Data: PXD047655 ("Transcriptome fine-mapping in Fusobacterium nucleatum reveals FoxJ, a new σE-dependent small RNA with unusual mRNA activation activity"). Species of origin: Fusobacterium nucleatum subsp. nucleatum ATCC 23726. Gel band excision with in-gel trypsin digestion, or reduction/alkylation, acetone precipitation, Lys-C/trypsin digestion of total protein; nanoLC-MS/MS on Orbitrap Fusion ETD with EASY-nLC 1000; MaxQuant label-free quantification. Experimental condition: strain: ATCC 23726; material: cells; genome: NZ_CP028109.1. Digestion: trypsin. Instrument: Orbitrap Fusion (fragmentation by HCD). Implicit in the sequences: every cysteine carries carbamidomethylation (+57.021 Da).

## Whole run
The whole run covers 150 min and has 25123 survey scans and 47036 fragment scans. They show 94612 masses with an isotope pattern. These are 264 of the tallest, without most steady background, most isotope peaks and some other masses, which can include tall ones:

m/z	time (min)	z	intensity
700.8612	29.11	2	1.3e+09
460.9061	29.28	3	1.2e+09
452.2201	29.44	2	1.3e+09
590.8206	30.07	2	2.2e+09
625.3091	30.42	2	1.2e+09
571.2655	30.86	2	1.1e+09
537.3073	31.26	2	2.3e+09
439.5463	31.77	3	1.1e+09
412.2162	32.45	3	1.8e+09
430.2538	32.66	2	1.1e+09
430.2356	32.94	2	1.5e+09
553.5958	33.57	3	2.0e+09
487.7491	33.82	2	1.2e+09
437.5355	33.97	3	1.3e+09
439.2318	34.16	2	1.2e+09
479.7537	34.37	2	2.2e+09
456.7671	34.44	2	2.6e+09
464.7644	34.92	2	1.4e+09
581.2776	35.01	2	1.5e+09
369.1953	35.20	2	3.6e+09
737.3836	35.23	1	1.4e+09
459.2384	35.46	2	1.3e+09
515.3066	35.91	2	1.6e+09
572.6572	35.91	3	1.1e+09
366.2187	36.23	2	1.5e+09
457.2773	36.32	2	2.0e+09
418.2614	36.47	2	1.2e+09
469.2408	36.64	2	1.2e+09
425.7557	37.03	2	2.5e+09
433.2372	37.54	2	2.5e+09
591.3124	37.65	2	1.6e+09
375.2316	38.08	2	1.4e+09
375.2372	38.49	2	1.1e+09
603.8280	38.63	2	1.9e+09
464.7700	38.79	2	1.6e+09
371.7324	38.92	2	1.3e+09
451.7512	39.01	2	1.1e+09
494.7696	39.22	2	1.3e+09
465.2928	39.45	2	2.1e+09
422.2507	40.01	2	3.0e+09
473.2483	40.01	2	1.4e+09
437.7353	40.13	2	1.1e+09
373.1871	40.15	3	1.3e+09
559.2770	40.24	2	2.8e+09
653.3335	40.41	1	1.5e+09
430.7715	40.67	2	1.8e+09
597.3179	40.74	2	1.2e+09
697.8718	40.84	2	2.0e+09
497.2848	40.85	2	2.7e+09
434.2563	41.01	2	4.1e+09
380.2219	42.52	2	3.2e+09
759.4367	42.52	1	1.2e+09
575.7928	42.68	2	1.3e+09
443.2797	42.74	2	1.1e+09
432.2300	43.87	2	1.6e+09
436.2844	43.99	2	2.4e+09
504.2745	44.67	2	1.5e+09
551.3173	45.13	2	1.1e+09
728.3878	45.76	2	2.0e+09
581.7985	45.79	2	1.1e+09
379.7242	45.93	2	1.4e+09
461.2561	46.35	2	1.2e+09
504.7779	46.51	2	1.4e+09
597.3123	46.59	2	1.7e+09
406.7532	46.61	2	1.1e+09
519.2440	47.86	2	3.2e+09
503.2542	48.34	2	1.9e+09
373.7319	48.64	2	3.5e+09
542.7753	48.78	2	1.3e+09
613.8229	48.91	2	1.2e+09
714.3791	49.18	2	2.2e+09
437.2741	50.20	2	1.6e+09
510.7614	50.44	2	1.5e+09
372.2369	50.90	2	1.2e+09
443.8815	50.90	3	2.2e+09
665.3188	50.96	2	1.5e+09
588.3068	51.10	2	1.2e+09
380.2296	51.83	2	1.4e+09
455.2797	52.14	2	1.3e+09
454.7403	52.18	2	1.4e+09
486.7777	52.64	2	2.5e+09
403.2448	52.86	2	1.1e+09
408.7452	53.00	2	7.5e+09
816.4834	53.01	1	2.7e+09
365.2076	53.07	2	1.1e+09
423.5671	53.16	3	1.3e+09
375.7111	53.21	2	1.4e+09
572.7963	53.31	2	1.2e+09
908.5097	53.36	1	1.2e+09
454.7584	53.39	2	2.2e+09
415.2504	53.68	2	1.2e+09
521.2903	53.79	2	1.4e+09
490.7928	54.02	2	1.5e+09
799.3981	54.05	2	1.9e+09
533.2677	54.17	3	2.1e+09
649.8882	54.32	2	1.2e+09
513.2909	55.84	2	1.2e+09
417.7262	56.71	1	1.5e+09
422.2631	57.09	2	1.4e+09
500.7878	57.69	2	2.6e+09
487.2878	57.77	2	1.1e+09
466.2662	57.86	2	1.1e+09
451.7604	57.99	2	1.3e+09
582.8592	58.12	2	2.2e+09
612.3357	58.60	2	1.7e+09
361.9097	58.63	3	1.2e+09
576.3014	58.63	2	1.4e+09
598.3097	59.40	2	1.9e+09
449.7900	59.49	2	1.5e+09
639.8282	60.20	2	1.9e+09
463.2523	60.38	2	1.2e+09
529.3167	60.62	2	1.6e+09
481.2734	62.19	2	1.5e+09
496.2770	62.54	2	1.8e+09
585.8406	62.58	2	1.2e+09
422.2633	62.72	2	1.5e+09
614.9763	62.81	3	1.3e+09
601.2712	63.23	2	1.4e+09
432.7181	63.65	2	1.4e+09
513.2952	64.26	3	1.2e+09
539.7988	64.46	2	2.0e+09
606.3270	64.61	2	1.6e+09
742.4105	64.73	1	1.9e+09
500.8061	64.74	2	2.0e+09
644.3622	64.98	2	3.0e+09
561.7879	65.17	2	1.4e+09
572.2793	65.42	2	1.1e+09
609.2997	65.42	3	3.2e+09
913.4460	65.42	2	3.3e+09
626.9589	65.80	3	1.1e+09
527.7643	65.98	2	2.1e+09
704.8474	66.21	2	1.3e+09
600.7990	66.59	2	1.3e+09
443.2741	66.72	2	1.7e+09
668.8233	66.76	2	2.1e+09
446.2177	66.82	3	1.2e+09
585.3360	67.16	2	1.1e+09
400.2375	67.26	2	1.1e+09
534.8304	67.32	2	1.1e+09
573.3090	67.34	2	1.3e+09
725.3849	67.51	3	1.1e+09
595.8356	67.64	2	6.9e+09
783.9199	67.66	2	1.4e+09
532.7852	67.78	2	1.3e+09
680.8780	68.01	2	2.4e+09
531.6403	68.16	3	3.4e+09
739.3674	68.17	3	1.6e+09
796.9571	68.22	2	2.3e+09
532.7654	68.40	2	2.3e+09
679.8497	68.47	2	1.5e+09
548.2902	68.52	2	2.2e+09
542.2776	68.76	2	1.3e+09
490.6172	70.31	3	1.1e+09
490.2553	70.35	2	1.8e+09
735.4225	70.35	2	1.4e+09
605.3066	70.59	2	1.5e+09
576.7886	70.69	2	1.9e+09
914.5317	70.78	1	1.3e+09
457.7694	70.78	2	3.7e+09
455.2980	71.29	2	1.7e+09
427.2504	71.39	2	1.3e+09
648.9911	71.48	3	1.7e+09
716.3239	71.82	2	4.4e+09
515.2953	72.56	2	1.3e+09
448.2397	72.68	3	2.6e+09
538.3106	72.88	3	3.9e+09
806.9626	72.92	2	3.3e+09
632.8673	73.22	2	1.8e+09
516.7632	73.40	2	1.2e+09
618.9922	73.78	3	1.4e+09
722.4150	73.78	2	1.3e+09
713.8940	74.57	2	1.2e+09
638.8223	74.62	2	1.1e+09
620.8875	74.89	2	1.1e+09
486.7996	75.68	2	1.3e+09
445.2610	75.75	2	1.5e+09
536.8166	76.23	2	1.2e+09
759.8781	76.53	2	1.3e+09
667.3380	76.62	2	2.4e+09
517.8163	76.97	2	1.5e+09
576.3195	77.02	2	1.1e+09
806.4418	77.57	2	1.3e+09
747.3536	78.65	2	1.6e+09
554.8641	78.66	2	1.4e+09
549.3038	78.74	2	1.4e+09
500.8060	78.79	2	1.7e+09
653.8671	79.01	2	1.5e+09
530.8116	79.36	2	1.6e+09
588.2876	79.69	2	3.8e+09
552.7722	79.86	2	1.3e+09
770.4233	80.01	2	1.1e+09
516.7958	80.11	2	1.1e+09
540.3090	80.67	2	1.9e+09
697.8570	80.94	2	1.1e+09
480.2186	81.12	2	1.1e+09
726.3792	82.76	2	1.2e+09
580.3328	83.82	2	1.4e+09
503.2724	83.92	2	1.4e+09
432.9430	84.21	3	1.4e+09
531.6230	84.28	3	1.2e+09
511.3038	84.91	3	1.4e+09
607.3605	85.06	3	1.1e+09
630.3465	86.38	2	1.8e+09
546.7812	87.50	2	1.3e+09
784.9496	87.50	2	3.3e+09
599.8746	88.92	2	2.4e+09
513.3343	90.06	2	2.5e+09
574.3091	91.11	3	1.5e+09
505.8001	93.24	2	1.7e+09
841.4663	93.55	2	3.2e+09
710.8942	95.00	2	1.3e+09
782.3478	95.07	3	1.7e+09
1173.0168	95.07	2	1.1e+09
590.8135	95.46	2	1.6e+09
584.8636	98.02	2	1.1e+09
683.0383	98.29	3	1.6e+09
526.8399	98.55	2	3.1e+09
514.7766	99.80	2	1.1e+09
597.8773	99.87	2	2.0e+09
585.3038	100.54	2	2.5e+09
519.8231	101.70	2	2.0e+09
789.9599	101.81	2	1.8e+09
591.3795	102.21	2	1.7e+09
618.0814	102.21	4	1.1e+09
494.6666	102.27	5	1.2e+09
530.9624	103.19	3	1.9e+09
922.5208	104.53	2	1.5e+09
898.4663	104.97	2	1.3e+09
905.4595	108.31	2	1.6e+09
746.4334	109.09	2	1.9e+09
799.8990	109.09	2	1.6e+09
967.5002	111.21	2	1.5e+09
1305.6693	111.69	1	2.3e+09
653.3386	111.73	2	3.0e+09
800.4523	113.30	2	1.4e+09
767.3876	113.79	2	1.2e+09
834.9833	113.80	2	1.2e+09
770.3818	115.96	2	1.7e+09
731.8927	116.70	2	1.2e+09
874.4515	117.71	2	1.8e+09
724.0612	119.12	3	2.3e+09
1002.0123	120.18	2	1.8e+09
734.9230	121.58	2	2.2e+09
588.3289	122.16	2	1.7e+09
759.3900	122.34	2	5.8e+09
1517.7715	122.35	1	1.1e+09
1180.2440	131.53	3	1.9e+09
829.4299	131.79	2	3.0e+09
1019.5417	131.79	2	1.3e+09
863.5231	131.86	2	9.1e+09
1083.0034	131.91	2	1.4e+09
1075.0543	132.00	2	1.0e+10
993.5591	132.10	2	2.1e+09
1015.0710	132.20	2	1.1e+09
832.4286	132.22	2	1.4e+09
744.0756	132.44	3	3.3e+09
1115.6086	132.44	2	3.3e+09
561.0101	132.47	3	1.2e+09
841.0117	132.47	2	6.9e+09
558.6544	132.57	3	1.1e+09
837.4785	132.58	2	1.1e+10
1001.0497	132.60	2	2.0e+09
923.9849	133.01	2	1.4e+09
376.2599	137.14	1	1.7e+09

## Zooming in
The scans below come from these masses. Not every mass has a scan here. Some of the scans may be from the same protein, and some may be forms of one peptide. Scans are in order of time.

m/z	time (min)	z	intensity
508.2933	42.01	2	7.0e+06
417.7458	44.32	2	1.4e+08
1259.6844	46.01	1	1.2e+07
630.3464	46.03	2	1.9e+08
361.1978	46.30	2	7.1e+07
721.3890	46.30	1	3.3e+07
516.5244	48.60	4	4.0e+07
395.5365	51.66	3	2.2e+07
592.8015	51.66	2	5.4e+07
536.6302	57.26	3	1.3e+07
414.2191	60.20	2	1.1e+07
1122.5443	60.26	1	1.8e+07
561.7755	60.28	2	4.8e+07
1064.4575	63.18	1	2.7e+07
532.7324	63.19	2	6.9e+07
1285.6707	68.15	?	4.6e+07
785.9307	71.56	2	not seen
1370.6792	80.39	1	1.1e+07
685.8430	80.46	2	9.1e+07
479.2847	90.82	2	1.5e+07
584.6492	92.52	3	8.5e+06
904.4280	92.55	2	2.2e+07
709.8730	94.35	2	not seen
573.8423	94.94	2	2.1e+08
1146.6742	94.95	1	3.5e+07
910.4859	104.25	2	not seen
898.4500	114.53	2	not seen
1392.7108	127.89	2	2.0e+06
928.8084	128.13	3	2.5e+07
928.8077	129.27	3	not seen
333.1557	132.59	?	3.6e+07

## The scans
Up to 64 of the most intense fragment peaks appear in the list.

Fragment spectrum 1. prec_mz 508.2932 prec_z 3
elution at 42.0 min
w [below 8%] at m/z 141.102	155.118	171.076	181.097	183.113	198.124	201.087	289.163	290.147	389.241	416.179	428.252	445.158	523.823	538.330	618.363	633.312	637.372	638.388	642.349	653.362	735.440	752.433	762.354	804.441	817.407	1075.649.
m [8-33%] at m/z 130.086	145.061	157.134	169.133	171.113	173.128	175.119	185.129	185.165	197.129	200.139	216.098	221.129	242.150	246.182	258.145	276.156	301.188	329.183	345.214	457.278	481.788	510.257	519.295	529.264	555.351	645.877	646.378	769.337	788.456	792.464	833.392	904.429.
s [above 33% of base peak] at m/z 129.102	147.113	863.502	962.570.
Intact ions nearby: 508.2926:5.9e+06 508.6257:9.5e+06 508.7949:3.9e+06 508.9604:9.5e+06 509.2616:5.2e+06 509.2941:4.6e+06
Possible identities: not identified

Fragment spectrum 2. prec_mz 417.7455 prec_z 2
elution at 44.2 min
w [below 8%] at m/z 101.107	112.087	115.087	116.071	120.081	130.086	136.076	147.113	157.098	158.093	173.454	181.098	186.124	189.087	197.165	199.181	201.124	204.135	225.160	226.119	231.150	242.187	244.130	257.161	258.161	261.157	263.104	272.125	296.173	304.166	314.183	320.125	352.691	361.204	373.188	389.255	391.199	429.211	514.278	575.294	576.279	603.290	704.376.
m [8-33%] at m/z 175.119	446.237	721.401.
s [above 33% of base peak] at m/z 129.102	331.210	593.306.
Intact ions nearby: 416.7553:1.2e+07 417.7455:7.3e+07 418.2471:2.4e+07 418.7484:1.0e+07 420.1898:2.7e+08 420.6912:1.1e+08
Possible identities:
#1 IKFDGVR (0.90)
Peak annotations: 175.119 -> y1; 331.210 -> y3; 446.237 -> y4; 593.306 -> y5; 721.401 -> y6; 361.204 -> y6^2; 242.187 -> b2; 389.255 -> b3; 158.093 -> y1-17; 257.161 -> y2-17; 314.183 -> y3-17; 429.211 -> y4-17; 575.294 -> y5-18; 576.279 -> y5-17; 704.376 -> y6-17; 352.691 -> y6-17^2; 225.160 -> b2-17; 244.130 -> b4-17^2; 129.102 -> int(GV-28); 157.098 -> int(GV); 263.104 -> int(FD); 272.125 -> int(DGV); 320.125 -> int(FDG); 391.199 -> int(KFD); 101.107 -> imm. K; 112.087 -> imm. R-17; 120.081 -> imm. F

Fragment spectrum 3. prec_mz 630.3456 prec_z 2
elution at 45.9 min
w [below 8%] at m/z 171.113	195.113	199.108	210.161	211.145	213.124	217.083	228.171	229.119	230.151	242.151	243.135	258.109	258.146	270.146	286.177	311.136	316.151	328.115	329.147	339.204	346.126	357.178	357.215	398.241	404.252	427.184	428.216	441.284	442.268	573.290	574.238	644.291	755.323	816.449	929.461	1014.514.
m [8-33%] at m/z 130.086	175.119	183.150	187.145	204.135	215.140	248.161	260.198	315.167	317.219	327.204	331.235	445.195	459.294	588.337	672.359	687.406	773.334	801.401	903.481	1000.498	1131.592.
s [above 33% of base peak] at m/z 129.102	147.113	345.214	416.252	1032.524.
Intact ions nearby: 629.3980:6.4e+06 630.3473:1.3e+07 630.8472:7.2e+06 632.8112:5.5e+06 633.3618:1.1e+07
Possible identities:
#1 KVESEVEQAIK (0.99)
Peak annotations: 147.113 -> y1; 260.198 -> y2; 331.235 -> y3; 459.294 -> y4; 588.337 -> y5; 687.406 -> y6; 816.449 -> y7; 903.481 -> y8; 1032.524 -> y9; 1131.592 -> y10; 228.171 -> b2; 357.215 -> b3; 573.290 -> b5; 672.359 -> b6; 801.401 -> b7; 929.461 -> b8; 1000.498 -> b9; 129.102 -> y1-18; 130.086 -> y1-17; 441.284 -> y4-18; 442.268 -> y4-17; 1014.514 -> y9-18; 210.161 -> b2-18; 211.145 -> b2-17; 339.204 -> b3-18; 311.136 -> int(EQA-18); 316.151 -> int(VES); 328.115 -> int(ESE-18); 329.147 -> int(EQA); 346.126 -> int(ESE); 357.178 -> int(VEQ); 428.216 -> int(VEQA); 445.195 -> int(VESE)

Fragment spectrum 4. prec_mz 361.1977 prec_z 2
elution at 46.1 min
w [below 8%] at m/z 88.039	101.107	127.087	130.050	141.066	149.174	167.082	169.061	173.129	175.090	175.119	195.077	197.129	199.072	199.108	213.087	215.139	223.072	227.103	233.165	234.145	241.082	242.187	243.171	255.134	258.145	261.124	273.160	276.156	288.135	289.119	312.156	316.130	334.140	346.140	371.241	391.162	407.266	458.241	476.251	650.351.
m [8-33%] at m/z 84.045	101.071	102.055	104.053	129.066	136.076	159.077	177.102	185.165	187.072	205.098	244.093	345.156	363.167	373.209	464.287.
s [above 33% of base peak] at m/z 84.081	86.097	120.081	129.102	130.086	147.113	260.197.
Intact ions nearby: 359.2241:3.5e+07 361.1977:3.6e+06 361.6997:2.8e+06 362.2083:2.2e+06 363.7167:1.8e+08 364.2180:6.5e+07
Possible identities:
#1 AGEGFLK (0.99)
Peak annotations: 147.113 -> y1; 260.197 -> y2; 407.266 -> y3; 464.287 -> y4; 650.351 -> y6; 129.066 -> b2; 129.102 -> y1-18; 130.086 -> y1-17; 242.187 -> y2-18; 243.171 -> y2-17; 101.071 -> a2; 159.077 -> int(GE-28); 169.061 -> int(GE-18); 177.102 -> int(GF-28); 187.072 -> int(GE); 205.098 -> int(GF); 244.093 -> int(GEG); 316.130 -> int(EGF-18); 334.140 -> int(EGF); 391.162 -> int(GEGF); 84.045 -> imm. E-18; 84.081 -> imm. K-17; 86.097 -> imm. L/I; 101.107 -> imm. K; 102.055 -> imm. E; 120.081 -> imm. F

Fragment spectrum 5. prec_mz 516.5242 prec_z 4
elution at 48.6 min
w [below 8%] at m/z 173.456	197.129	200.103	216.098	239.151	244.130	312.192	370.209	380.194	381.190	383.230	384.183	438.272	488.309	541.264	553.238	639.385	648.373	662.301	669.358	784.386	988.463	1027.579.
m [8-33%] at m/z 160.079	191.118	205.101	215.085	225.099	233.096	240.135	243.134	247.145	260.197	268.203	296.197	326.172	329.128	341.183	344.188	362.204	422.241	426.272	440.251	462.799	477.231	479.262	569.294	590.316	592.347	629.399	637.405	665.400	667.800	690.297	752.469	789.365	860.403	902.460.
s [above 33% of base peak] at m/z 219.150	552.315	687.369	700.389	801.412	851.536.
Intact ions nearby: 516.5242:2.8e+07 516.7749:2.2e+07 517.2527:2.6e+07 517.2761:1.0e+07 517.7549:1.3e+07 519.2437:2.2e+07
Possible identities: none found

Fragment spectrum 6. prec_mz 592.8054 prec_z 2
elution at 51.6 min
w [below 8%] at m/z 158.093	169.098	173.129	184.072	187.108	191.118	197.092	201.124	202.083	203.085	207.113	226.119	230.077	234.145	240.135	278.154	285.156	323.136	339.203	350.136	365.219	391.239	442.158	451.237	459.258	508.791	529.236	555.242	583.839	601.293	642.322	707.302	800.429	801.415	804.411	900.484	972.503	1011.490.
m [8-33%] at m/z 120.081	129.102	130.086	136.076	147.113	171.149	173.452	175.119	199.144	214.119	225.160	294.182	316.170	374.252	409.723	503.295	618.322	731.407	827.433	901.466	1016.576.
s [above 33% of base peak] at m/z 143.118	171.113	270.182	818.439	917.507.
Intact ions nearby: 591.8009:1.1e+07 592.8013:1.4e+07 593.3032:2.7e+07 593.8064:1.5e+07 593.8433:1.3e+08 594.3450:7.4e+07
Possible identities:
#1 NDKGEYIAFK (0.90)
Peak annotations: 147.113 -> y1; 294.182 -> y2; 365.219 -> y3; 827.433 -> y7; 230.077 -> b2; 707.302 -> b6; 129.102 -> y1-18; 130.086 -> y1-17; 202.083 -> a2; 120.081 -> imm. F; 136.076 -> imm. Y
Further peaks fit a co-eluting peptide: VNAPNDDLISK/2 at m/z 593.31, with 214.119 -> b2; 234.145 -> y2; 285.156 -> b3; 804.411 -> y7; 901.466 -> y8; 972.503 -> y9

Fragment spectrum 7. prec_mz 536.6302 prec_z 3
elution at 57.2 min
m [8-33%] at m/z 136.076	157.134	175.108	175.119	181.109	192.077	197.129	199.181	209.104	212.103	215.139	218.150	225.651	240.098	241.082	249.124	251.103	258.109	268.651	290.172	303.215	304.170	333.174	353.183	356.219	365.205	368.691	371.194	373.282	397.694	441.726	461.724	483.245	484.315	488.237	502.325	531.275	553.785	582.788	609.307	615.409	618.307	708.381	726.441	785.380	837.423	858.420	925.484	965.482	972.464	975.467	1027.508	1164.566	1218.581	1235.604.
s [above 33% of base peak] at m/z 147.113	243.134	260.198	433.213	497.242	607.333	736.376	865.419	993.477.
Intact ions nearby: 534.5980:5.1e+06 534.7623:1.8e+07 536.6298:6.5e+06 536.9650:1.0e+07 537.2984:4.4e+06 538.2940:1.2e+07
Possible identities:
#1 AHRIEEEQIEIIK (0.99)
Peak annotations: 147.113 -> y1; 260.198 -> y2; 373.282 -> y3; 502.325 -> y4; 615.409 -> y5; 209.104 -> b2; 365.205 -> b3; 607.333 -> b5; 304.170 -> b5^2; 736.376 -> b6; 368.691 -> b6^2; 865.419 -> b7; 433.213 -> b7^2; 993.477 -> b8; 497.242 -> b8^2; 553.785 -> b9^2; 1235.604 -> b10; 618.307 -> b10^2; 484.315 -> y4-18; 726.441 -> y6-17; 975.467 -> b8-18; 488.237 -> b8-18^2; 1218.581 -> b10-17; 609.307 -> b10-18^2; 181.109 -> a2; 708.381 -> a6; 837.423 -> a7; 965.482 -> a8; 215.139 -> int(IE-28); 240.098 -> int(EQ-18); 243.134 -> int(IE); 258.109 -> int(EQ); 353.183 -> int(EQI-18); 356.219 -> int(IEI); 371.194 -> int(EQI)

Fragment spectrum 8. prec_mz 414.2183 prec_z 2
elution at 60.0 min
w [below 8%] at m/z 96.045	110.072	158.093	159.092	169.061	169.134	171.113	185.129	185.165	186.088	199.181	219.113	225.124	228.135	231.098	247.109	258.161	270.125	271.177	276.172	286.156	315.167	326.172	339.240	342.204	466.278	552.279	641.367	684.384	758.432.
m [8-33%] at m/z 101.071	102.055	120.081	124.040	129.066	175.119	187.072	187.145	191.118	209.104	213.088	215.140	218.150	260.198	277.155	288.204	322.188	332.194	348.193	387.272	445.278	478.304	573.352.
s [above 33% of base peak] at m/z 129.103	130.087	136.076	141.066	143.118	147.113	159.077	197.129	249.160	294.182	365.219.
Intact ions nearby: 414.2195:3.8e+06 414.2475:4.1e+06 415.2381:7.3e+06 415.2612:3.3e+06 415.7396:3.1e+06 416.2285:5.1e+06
Compared with scan 6, the neutral mass is about 357.17 Da lighter. Recurring here: that scan's y1, y2 and y3.
Possible identities:
#1 GEYIAFK (0.99)
Peak annotations: 147.113 -> y1; 294.182 -> y2; 365.219 -> y3; 478.304 -> y4; 641.367 -> y5; 187.072 -> b2; 129.103 -> y1-18; 130.087 -> y1-17; 276.172 -> y2-18; 277.155 -> y2-17; 348.193 -> y3-17; 169.061 -> b2-18; 159.077 -> a2; 102.055 -> imm. E; 120.081 -> imm. F; 136.076 -> imm. Y

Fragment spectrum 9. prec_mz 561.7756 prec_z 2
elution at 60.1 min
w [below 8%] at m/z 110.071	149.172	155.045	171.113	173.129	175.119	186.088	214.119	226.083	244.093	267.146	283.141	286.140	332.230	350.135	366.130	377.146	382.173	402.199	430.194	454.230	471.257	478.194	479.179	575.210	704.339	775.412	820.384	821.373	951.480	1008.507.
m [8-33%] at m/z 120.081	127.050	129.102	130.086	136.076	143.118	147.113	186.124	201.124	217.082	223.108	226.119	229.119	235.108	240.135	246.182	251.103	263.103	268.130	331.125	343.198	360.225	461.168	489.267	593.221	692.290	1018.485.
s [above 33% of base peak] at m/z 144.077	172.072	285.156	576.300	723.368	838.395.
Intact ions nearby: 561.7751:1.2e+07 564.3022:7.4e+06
Possible identities:
#1 NGIDFSENVK (0.99)
Peak annotations: 147.113 -> y1; 246.182 -> y2; 360.225 -> y3; 489.267 -> y4; 576.300 -> y5; 723.368 -> y6; 838.395 -> y7; 951.480 -> y8; 1008.507 -> y9; 172.072 -> b2; 285.156 -> b3; 129.102 -> y1-18; 130.086 -> y1-17; 343.198 -> y3-17; 471.257 -> y4-18; 820.384 -> y7-18; 821.373 -> y7-17; 155.045 -> b2-17; 267.146 -> b3-18; 268.130 -> b3-17; 382.173 -> b4-18; 144.077 -> a2; 143.118 -> int(GI-28); 171.113 -> int(GI); 186.124 -> int(NV-28); 201.124 -> int(ID-28); 214.119 -> int(NV); 217.082 -> int(SE); 226.083 -> int(EN-18); 229.119 -> int(ID); 235.108 -> int(FS); 244.093 -> int(EN); 263.103 -> int(DF); 286.140 -> int(GID); 331.125 -> int(SEN); 350.135 -> int(DFS); 430.194 -> int(SENV); 478.194 -> int(FSEN); 479.179 -> int(DFSE); 120.081 -> imm. F

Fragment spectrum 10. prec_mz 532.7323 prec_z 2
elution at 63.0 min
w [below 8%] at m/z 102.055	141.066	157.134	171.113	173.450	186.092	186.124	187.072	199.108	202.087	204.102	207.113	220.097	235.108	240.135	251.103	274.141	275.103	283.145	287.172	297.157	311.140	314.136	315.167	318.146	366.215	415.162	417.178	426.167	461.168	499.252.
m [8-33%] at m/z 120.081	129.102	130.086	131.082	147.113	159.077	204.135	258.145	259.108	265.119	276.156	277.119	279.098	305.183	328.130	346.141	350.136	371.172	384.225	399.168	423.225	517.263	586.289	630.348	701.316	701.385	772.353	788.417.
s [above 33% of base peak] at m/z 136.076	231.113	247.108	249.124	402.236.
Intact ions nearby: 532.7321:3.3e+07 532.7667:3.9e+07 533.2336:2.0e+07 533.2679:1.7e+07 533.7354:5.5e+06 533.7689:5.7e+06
Possible identities:
#1 EYADYFEK (0.99)
Peak annotations: 147.113 -> y1; 276.156 -> y2; 423.225 -> y3; 586.289 -> y4; 701.316 -> y5; 772.353 -> y6; 129.102 -> y1-18; 130.086 -> y1-17; 258.145 -> y2-18; 275.103 -> b2-18; 346.141 -> b3-18; 461.168 -> b4-18; 102.055 -> a1; 265.119 -> a2; 350.136 -> int(YAD); 426.167 -> int(DYF); 120.081 -> imm. F; 136.076 -> imm. Y
Further peaks fit a co-eluting peptide: EFSALDPTGK/2 at m/z 532.77, with 204.135 -> y2; 277.119 -> b2; 305.183 -> y3; 402.236 -> y4; 517.263 -> y5; 630.348 -> y6; 701.385 -> y7; 788.417 -> y8

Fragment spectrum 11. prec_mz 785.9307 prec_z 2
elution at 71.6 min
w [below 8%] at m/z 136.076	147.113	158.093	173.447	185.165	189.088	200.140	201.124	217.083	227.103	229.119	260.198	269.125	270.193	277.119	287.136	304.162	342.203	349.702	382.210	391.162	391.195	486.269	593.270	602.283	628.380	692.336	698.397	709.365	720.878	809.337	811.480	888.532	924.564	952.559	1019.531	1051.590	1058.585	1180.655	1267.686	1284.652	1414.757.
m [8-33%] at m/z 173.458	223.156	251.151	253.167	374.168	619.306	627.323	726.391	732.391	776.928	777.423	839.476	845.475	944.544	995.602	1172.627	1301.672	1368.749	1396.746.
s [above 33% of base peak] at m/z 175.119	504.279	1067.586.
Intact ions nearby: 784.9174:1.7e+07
Possible identities:
#1 IRENNVIIDISER (0.99)
Peak annotations: 175.119 -> y1; 304.162 -> y2; 391.195 -> y3; 504.279 -> y4; 619.306 -> y5; 732.391 -> y6; 845.475 -> y7; 944.544 -> y8; 1058.585 -> y9; 1172.627 -> y10; 1301.672 -> y11; 270.193 -> b2; 627.323 -> b5; 726.391 -> b6; 839.476 -> b7; 952.559 -> b8; 1067.586 -> b9; 1396.746 -> b12; 158.093 -> y1-17; 287.136 -> y2-17; 374.168 -> y3-17; 486.269 -> y4-18; 602.283 -> y5-17; 1284.652 -> y11-17; 720.878 -> y12-17^2; 253.167 -> b2-17; 382.210 -> b3-17; 709.365 -> b6-17; 698.397 -> a6; 811.480 -> a7; 924.564 -> a8; 1368.749 -> a12; 776.928 -> prec-18^2; 777.423 -> prec-17^2; 189.088 -> int(SE-28); 201.124 -> int(IS); 217.083 -> int(SE); 229.119 -> int(ID); 342.203 -> int(IID)

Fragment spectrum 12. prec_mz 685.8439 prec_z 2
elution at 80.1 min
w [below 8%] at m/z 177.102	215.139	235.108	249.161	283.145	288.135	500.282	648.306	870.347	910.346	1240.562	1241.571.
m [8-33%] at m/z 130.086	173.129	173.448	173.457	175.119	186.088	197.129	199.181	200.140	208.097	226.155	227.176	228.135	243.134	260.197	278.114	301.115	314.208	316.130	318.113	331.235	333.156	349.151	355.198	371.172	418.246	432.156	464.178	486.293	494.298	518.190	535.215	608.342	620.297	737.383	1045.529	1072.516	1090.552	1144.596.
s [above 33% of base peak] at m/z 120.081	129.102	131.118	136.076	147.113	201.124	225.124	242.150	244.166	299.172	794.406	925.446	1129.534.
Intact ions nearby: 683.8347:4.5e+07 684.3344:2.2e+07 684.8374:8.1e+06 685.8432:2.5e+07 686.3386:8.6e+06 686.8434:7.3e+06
Possible identities:
#1 LQGFMGENYALK (0.99)
Peak annotations: 147.113 -> y1; 260.197 -> y2; 331.235 -> y3; 494.298 -> y4; 608.342 -> y5; 737.383 -> y6; 794.406 -> y7; 925.446 -> y8; 1072.516 -> y9; 1129.534 -> y10; 242.150 -> b2; 299.172 -> b3; 129.102 -> y1-18; 130.086 -> y1-17; 314.208 -> y3-17; 1240.562 -> y11-17; 620.297 -> y11-18^2; 225.124 -> b2-17; 186.088 -> int(QG); 235.108 -> int(YA); 278.114 -> int(NY); 301.115 -> int(GEN); 318.113 -> int(MGE); 333.156 -> int(QGF); 349.151 -> int(NYA); 432.156 -> int(MGEN); 464.178 -> int(GENY); 120.081 -> imm. F; 136.076 -> imm. Y; 1241.571 -> y11-17+i

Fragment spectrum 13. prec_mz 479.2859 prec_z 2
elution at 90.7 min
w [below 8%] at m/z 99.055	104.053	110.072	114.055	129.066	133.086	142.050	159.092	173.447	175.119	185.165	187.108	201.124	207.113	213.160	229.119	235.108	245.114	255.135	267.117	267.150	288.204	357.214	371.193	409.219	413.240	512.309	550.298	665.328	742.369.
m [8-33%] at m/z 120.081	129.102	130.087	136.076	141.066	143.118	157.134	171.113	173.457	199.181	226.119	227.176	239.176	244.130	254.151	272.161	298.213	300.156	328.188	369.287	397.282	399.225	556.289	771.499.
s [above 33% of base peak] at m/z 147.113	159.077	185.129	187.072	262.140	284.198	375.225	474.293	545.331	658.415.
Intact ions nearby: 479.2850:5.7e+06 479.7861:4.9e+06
Possible identities:
#1 DAILAVLDK (0.99)
Peak annotations: 147.113 -> y1; 262.140 -> y2; 375.225 -> y3; 474.293 -> y4; 545.331 -> y5; 658.415 -> y6; 771.499 -> y7; 187.072 -> b2; 300.156 -> b3; 413.240 -> b4; 129.102 -> y1-18; 130.087 -> y1-17; 244.130 -> y2-18; 245.114 -> y2-17; 357.214 -> y3-18; 159.077 -> a2; 272.161 -> a3; 143.118 -> int(AV-28); 157.134 -> int(AI-28); 171.113 -> int(AV); 185.129 -> int(AI); 185.165 -> int(VL-28); 199.181 -> int(IL-28); 201.124 -> int(LD-28); 213.160 -> int(VL); 227.176 -> int(IL); 229.119 -> int(LD); 284.198 -> int(LAV); 298.213 -> int(AIL); 328.188 -> int(VLD); 397.282 -> int(ILAV); 399.225 -> int(AVLD)

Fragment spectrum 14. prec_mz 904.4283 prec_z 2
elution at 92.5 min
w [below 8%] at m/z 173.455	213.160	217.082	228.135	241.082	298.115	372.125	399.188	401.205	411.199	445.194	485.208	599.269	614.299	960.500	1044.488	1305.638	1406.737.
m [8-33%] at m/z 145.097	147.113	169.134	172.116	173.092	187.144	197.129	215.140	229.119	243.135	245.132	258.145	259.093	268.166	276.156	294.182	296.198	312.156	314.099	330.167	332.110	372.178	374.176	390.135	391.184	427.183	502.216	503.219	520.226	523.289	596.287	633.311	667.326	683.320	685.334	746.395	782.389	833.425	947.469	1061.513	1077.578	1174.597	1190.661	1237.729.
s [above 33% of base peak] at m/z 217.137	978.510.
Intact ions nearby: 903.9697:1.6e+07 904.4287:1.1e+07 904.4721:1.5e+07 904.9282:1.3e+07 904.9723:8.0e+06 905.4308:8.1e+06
Possible identities:
#1 MIEEMINNSLLEDEK (0.99)
Peak annotations: 147.113 -> y1; 276.156 -> y2; 391.184 -> y3; 520.226 -> y4; 633.311 -> y5; 746.395 -> y6; 833.425 -> y7; 947.469 -> y8; 1061.513 -> y9; 1174.597 -> y10; 1305.638 -> y11; 245.132 -> b2; 374.176 -> b3; 503.219 -> b4; 258.145 -> y2-18; 502.216 -> y4-18; 1044.488 -> y9-17; 485.208 -> b4-18; 217.137 -> a2; 372.125 -> int(EEM-18); 372.178 -> int(IEE); 390.135 -> int(EEM)

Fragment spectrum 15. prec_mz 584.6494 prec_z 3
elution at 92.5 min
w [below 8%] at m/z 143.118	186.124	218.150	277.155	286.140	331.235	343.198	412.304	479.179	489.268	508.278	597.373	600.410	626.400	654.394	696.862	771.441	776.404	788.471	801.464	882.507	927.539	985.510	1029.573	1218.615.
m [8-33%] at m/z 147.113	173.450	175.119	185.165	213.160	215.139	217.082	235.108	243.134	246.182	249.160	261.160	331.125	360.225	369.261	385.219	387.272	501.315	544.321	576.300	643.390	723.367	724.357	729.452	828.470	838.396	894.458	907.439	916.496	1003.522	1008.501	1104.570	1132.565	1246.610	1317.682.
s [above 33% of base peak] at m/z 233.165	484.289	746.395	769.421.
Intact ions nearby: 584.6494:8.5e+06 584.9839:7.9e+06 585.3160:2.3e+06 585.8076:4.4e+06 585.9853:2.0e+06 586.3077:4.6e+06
Against scan 9, this peptide measures about 629.39 Da heavier. The peaks in common include scan 9's y1, y2, y4, y5, y6, y7 and y9. Shifted by that mass: that scan's b2 to 801.464 (b7 here).
Possible identities:
#1 FIVIRN(deam)GIDFSENVK (0.95)
Peak annotations: 147.113 -> y1; 246.182 -> y2; 489.268 -> y4; 576.300 -> y5; 723.367 -> y6; 838.396 -> y7; 1008.501 -> y9; 746.395 -> y13^2; 261.160 -> b2; 360.225 -> b3; 801.464 -> b7; 1029.573 -> b9; 696.862 -> b12^2; 343.198 -> y3-17; 233.165 -> a2; 286.140 -> int(N(deam)GI); 331.125 -> int(SEN); 369.261 -> int(VIR); 385.219 -> int(IRN(deam)); 479.179 -> int(DFSE); 484.289 -> int(VIRN(deam))

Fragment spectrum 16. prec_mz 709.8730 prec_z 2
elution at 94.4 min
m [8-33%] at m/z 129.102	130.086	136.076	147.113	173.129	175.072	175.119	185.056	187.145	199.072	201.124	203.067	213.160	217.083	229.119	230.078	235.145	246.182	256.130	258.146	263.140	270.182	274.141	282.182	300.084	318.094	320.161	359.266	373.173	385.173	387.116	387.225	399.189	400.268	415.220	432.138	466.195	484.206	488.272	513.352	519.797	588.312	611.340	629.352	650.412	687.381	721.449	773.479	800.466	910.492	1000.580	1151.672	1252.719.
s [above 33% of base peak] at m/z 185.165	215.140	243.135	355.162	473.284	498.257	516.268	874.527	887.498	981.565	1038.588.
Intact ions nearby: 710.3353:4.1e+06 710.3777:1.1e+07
Possible identities:
#1 DSDNITTALEIVK (0.99)
Peak annotations: 147.113 -> y1; 246.182 -> y2; 359.266 -> y3; 773.479 -> y7; 874.527 -> y8; 203.067 -> b2; 318.094 -> b3; 432.138 -> b4; 129.102 -> y1-18; 130.086 -> y1-17; 185.056 -> b2-18; 300.084 -> b3-18; 175.072 -> a2

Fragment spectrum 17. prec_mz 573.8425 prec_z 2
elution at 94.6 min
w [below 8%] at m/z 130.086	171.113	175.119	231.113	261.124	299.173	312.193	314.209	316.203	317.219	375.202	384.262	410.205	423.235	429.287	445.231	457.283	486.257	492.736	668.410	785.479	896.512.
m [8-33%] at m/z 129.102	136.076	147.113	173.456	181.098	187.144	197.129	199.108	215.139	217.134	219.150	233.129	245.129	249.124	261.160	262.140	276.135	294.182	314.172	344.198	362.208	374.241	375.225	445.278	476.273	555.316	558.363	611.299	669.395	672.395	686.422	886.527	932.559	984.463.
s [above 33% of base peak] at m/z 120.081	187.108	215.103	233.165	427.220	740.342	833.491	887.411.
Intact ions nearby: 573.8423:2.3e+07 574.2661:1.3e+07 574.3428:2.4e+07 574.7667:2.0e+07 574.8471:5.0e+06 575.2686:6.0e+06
Possible identities:
#1 LFTLVPTIDK (0.99)
Peak annotations: 147.113 -> y1; 262.140 -> y2; 375.225 -> y3; 476.273 -> y4; 672.395 -> y6; 785.479 -> y7; 886.527 -> y8; 261.160 -> b2; 362.208 -> b3; 129.102 -> y1-18; 130.086 -> y1-17; 555.316 -> y5-18; 344.198 -> b3-18; 457.283 -> b4-18; 233.165 -> a2; 294.182 -> int(PTI-18); 312.193 -> int(PTI); 314.209 -> int(TLV); 427.220 -> int(PTID); 120.081 -> imm. F
Further peaks fit a co-eluting peptide: DVVFQLAGGIK/2 at m/z 573.83, with 215.103 -> b2; 314.172 -> b3; 317.219 -> y3; 374.241 -> y4; 445.278 -> y5; 558.363 -> y6; 686.422 -> y7; 833.491 -> y8; 932.559 -> y9

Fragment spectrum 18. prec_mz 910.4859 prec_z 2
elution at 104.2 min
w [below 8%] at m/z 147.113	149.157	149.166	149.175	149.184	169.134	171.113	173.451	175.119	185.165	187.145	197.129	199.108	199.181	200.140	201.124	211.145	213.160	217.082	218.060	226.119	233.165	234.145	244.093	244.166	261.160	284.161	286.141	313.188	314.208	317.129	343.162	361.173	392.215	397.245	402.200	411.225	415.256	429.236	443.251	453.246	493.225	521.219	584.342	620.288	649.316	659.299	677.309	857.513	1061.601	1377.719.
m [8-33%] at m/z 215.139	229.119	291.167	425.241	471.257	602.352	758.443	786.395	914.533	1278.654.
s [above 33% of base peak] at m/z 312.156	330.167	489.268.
Possible identities:
#1 IDTLVGCFGVGVIPTGSK (0.99)
Peak annotations: 147.113 -> y1; 234.145 -> y2; 291.167 -> y3; 392.215 -> y4; 489.268 -> y5; 602.352 -> y6; 758.443 -> y8; 857.513 -> y9; 914.533 -> y10; 1061.601 -> y11; 1278.654 -> y13; 1377.719 -> y14; 229.119 -> b2; 330.167 -> b3; 443.251 -> b4; 471.257 -> y5-18; 584.342 -> y6-18; 312.156 -> b3-18; 425.241 -> b4-18; 201.124 -> a2; 415.256 -> a4; 171.113 -> int(PT-28); 185.165 -> int(LV-28); 187.145 -> int(TL-28); 197.129 -> int(TL-18); 199.108 -> int(PT); 211.145 -> int(IP); 213.160 -> int(LV); 215.139 -> int(TL); 217.082 -> int(DT); 218.060 -> int(GC); 313.188 -> int(GVGV); 314.208 -> int(TLV); 317.129 -> int(VGC); 343.162 -> int(PTGS); 429.236 -> int(DTLV)

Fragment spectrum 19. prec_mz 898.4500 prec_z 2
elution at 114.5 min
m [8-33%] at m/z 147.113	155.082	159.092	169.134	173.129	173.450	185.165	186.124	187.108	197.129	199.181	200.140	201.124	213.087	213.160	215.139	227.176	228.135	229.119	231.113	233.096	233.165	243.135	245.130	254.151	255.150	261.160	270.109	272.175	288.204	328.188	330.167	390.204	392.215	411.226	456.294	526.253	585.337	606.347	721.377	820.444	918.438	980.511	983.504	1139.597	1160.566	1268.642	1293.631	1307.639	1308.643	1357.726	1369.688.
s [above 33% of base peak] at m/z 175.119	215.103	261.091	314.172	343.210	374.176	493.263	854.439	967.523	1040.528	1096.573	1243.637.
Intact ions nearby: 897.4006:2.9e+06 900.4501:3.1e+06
Possible identities:
#1 MELLFEIGM(ox)EEIPAR picked at isotope +2 (0.99)
Peak annotations: 175.119 -> y1; 343.210 -> y3; 456.294 -> y4; 585.337 -> y5; 918.438 -> y8; 1160.566 -> y10; 1307.639 -> y11; 261.091 -> b2; 374.176 -> b3; 854.439 -> y8-64; 967.523 -> y9-64; 1096.573 -> y10-64; 1243.637 -> y11-64; 233.096 -> a2; 390.204 -> int(LFE); 411.226 -> int(EIPA); 1308.643 -> y11+i

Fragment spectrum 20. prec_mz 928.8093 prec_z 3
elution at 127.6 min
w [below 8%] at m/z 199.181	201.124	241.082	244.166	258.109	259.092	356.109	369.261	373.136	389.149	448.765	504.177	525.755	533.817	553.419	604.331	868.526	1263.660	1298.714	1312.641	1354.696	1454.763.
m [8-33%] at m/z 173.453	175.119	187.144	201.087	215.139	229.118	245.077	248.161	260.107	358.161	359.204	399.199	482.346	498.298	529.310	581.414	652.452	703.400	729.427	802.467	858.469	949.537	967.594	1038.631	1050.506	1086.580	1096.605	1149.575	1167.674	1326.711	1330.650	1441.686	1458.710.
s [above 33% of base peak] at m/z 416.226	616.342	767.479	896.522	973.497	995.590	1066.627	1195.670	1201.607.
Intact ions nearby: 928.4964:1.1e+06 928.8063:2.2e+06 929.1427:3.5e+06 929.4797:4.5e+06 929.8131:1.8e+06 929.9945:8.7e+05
Possible identities:
#1 RLVLVADEVAEMQEDLDELSIGPSR (0.99)
Peak annotations: 175.119 -> y1; 359.204 -> y3; 416.226 -> y4; 529.310 -> y5; 616.342 -> y6; 729.427 -> y7; 858.469 -> y8; 973.497 -> y9; 1086.580 -> y10; 1201.607 -> y11; 1330.650 -> y12; 1458.710 -> y13; 369.261 -> b3; 482.346 -> b4; 581.414 -> b5; 652.452 -> b6; 767.479 -> b7; 896.522 -> b8; 448.765 -> b8^2; 995.590 -> b9; 498.298 -> b9^2; 1066.627 -> b10; 533.817 -> b10^2; 1195.670 -> b11; 1326.711 -> b12; 1454.763 -> b13; 399.199 -> y4-17; 1312.641 -> y12-18; 1441.686 -> y13-17; 553.419 -> a5; 868.526 -> a8; 967.594 -> a9; 1038.631 -> a10; 1167.674 -> a11; 1298.714 -> a12; 201.087 -> int(AE); 201.124 -> int(LS); 229.118 -> int(EV); 245.077 -> int(DE); 258.109 -> int(QE); 260.107 -> int(MQ); 358.161 -> int(EDL); 373.136 -> int(QED); 389.149 -> int(EMQ); 504.177 -> int(MQED)

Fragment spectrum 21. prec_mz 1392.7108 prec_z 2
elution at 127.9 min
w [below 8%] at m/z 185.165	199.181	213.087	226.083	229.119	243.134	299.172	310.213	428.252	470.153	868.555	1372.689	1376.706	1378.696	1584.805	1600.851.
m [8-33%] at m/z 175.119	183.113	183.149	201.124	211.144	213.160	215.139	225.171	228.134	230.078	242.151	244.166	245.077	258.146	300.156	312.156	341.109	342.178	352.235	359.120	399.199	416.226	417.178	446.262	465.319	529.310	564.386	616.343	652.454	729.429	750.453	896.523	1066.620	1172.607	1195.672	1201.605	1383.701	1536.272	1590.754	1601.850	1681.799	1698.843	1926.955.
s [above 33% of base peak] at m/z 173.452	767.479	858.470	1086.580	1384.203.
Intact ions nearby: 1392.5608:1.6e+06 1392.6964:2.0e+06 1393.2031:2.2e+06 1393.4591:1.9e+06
Same neutral mass as scan 20, in a different charge state and at about the same time. Recurring here: that scan's y1, y4, y5, y6, y7, y8, y10 and y11.
Possible identities:
#1 RLVLVADEVAEMQEDLDELSIGPSR (0.99)
Peak annotations: 175.119 -> y1; 416.226 -> y4; 529.310 -> y5; 616.343 -> y6; 729.429 -> y7; 858.470 -> y8; 1086.580 -> y10; 1201.605 -> y11; 652.454 -> b6; 767.479 -> b7; 896.523 -> b8; 1066.620 -> b10; 1195.672 -> b11; 1698.843 -> b15; 1926.955 -> b17; 342.178 -> y3-17; 399.199 -> y4-17; 352.235 -> b3-17; 465.319 -> b4-17; 564.386 -> b5-17; 750.453 -> b7-17; 1383.701 -> prec-18^2; 1384.203 -> prec-17^2; 183.113 -> int(LS-18); 185.165 -> int(LV-28); 201.124 -> int(LS); 213.160 -> int(LV); 215.139 -> int(EL-28); 229.119 -> int(EV); 243.134 -> int(EL); 245.077 -> int(DE); 258.146 -> int(SIG); 300.156 -> int(EVA)

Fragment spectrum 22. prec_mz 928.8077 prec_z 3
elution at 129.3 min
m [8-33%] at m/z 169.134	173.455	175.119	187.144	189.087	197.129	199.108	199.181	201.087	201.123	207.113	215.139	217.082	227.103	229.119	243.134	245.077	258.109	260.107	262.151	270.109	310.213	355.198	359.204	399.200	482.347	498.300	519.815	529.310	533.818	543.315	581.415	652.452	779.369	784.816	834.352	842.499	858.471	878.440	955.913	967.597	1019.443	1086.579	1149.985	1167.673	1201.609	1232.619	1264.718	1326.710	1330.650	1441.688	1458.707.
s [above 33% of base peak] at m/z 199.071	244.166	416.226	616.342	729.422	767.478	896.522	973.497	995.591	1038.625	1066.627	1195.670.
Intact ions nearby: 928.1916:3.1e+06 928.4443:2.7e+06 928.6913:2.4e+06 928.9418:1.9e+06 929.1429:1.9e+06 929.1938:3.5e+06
Same precursor as scan 20, but 2 min later. The peaks in common include scan 20's y6, y7, y8, y9, y10, y11, y12 and y13.
Possible identities:
#1 RLVLVADEVAEMQEDLDELSIGPSR (0.99)
Peak annotations: 175.119 -> y1; 262.151 -> y2; 359.204 -> y3; 416.226 -> y4; 529.310 -> y5; 616.342 -> y6; 729.422 -> y7; 858.471 -> y8; 973.497 -> y9; 1086.579 -> y10; 1201.609 -> y11; 1330.650 -> y12; 1458.707 -> y13; 482.347 -> b4; 581.415 -> b5; 652.452 -> b6; 767.478 -> b7; 896.522 -> b8; 995.591 -> b9; 498.300 -> b9^2; 1066.627 -> b10; 533.818 -> b10^2; 1195.670 -> b11; 1326.710 -> b12; 399.200 -> y4-17; 1441.688 -> y13-17; 967.597 -> a9; 1167.673 -> a11; 201.087 -> int(AE); 201.123 -> int(LS); 215.139 -> int(EL-28); 217.082 -> int(DE-28); 229.119 -> int(EV); 243.134 -> int(EL); 245.077 -> int(DE); 258.109 -> int(QE); 260.107 -> int(MQ); 355.198 -> int(SIGP)

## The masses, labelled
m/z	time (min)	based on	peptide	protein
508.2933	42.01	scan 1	not assigned	-
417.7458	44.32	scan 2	IKFDGVR	glyS
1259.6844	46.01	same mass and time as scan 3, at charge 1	KVESEVEQAIK	glyS
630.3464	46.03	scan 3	KVESEVEQAIK	glyS
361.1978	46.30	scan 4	AGEGFLK	glyS
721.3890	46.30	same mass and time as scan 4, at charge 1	AGEGFLK	glyS
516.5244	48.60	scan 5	not assigned	-
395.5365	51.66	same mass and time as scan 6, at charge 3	NDKGEYIAFK	glyS
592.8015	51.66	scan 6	NDKGEYIAFK	glyS
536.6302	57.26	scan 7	AHRIEEEQIEIIK	glyS
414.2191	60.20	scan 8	GEYIAFK	glyS
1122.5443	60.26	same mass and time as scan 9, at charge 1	NGIDFSENVK	glyS
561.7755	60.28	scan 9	NGIDFSENVK	glyS
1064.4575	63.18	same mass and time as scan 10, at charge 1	EYADYFEK	glyS
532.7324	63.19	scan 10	EYADYFEK	glyS
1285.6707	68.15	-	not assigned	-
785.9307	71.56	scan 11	IRENNVIIDISER	glyS
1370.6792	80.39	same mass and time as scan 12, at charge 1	LQGFMGENYALK	glyS
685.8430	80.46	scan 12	LQGFMGENYALK	glyS
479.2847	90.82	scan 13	DAILAVLDK	a variant or close relative of glyS
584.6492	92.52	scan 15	FIVIRN(deam)GIDFSENVK	glyS
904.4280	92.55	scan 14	MIEEMINNSLLEDEK	glyS
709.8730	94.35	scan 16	DSDNITTALEIVK	glyS
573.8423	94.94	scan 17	LFTLVPTIDK	glyS
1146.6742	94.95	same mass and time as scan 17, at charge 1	LFTLVPTIDK	glyS
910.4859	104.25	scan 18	IDTLVGCFGVGVIPTGSK	glyS
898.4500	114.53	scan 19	MELLFEIGM(ox)EEIPAR picked at isotope +2	glyS
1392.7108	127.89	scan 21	RLVLVADEVAEMQEDLDELSIGPSR	a variant or close relative of glyS
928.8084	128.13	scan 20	RLVLVADEVAEMQEDLDELSIGPSR	a variant or close relative of glyS
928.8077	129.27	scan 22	RLVLVADEVAEMQEDLDELSIGPSR	a variant or close relative of glyS
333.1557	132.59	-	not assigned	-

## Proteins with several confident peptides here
- Scans 2, 3, 4, 6, 7, 8, 9, 10, 11, 12, 13, 14, 15, 16, 17, 18, 19, 20, 21 and 22: 18 peptides of Glycine--tRNA ligase beta subunit (glyS, Q8RH44) or of its close relatives.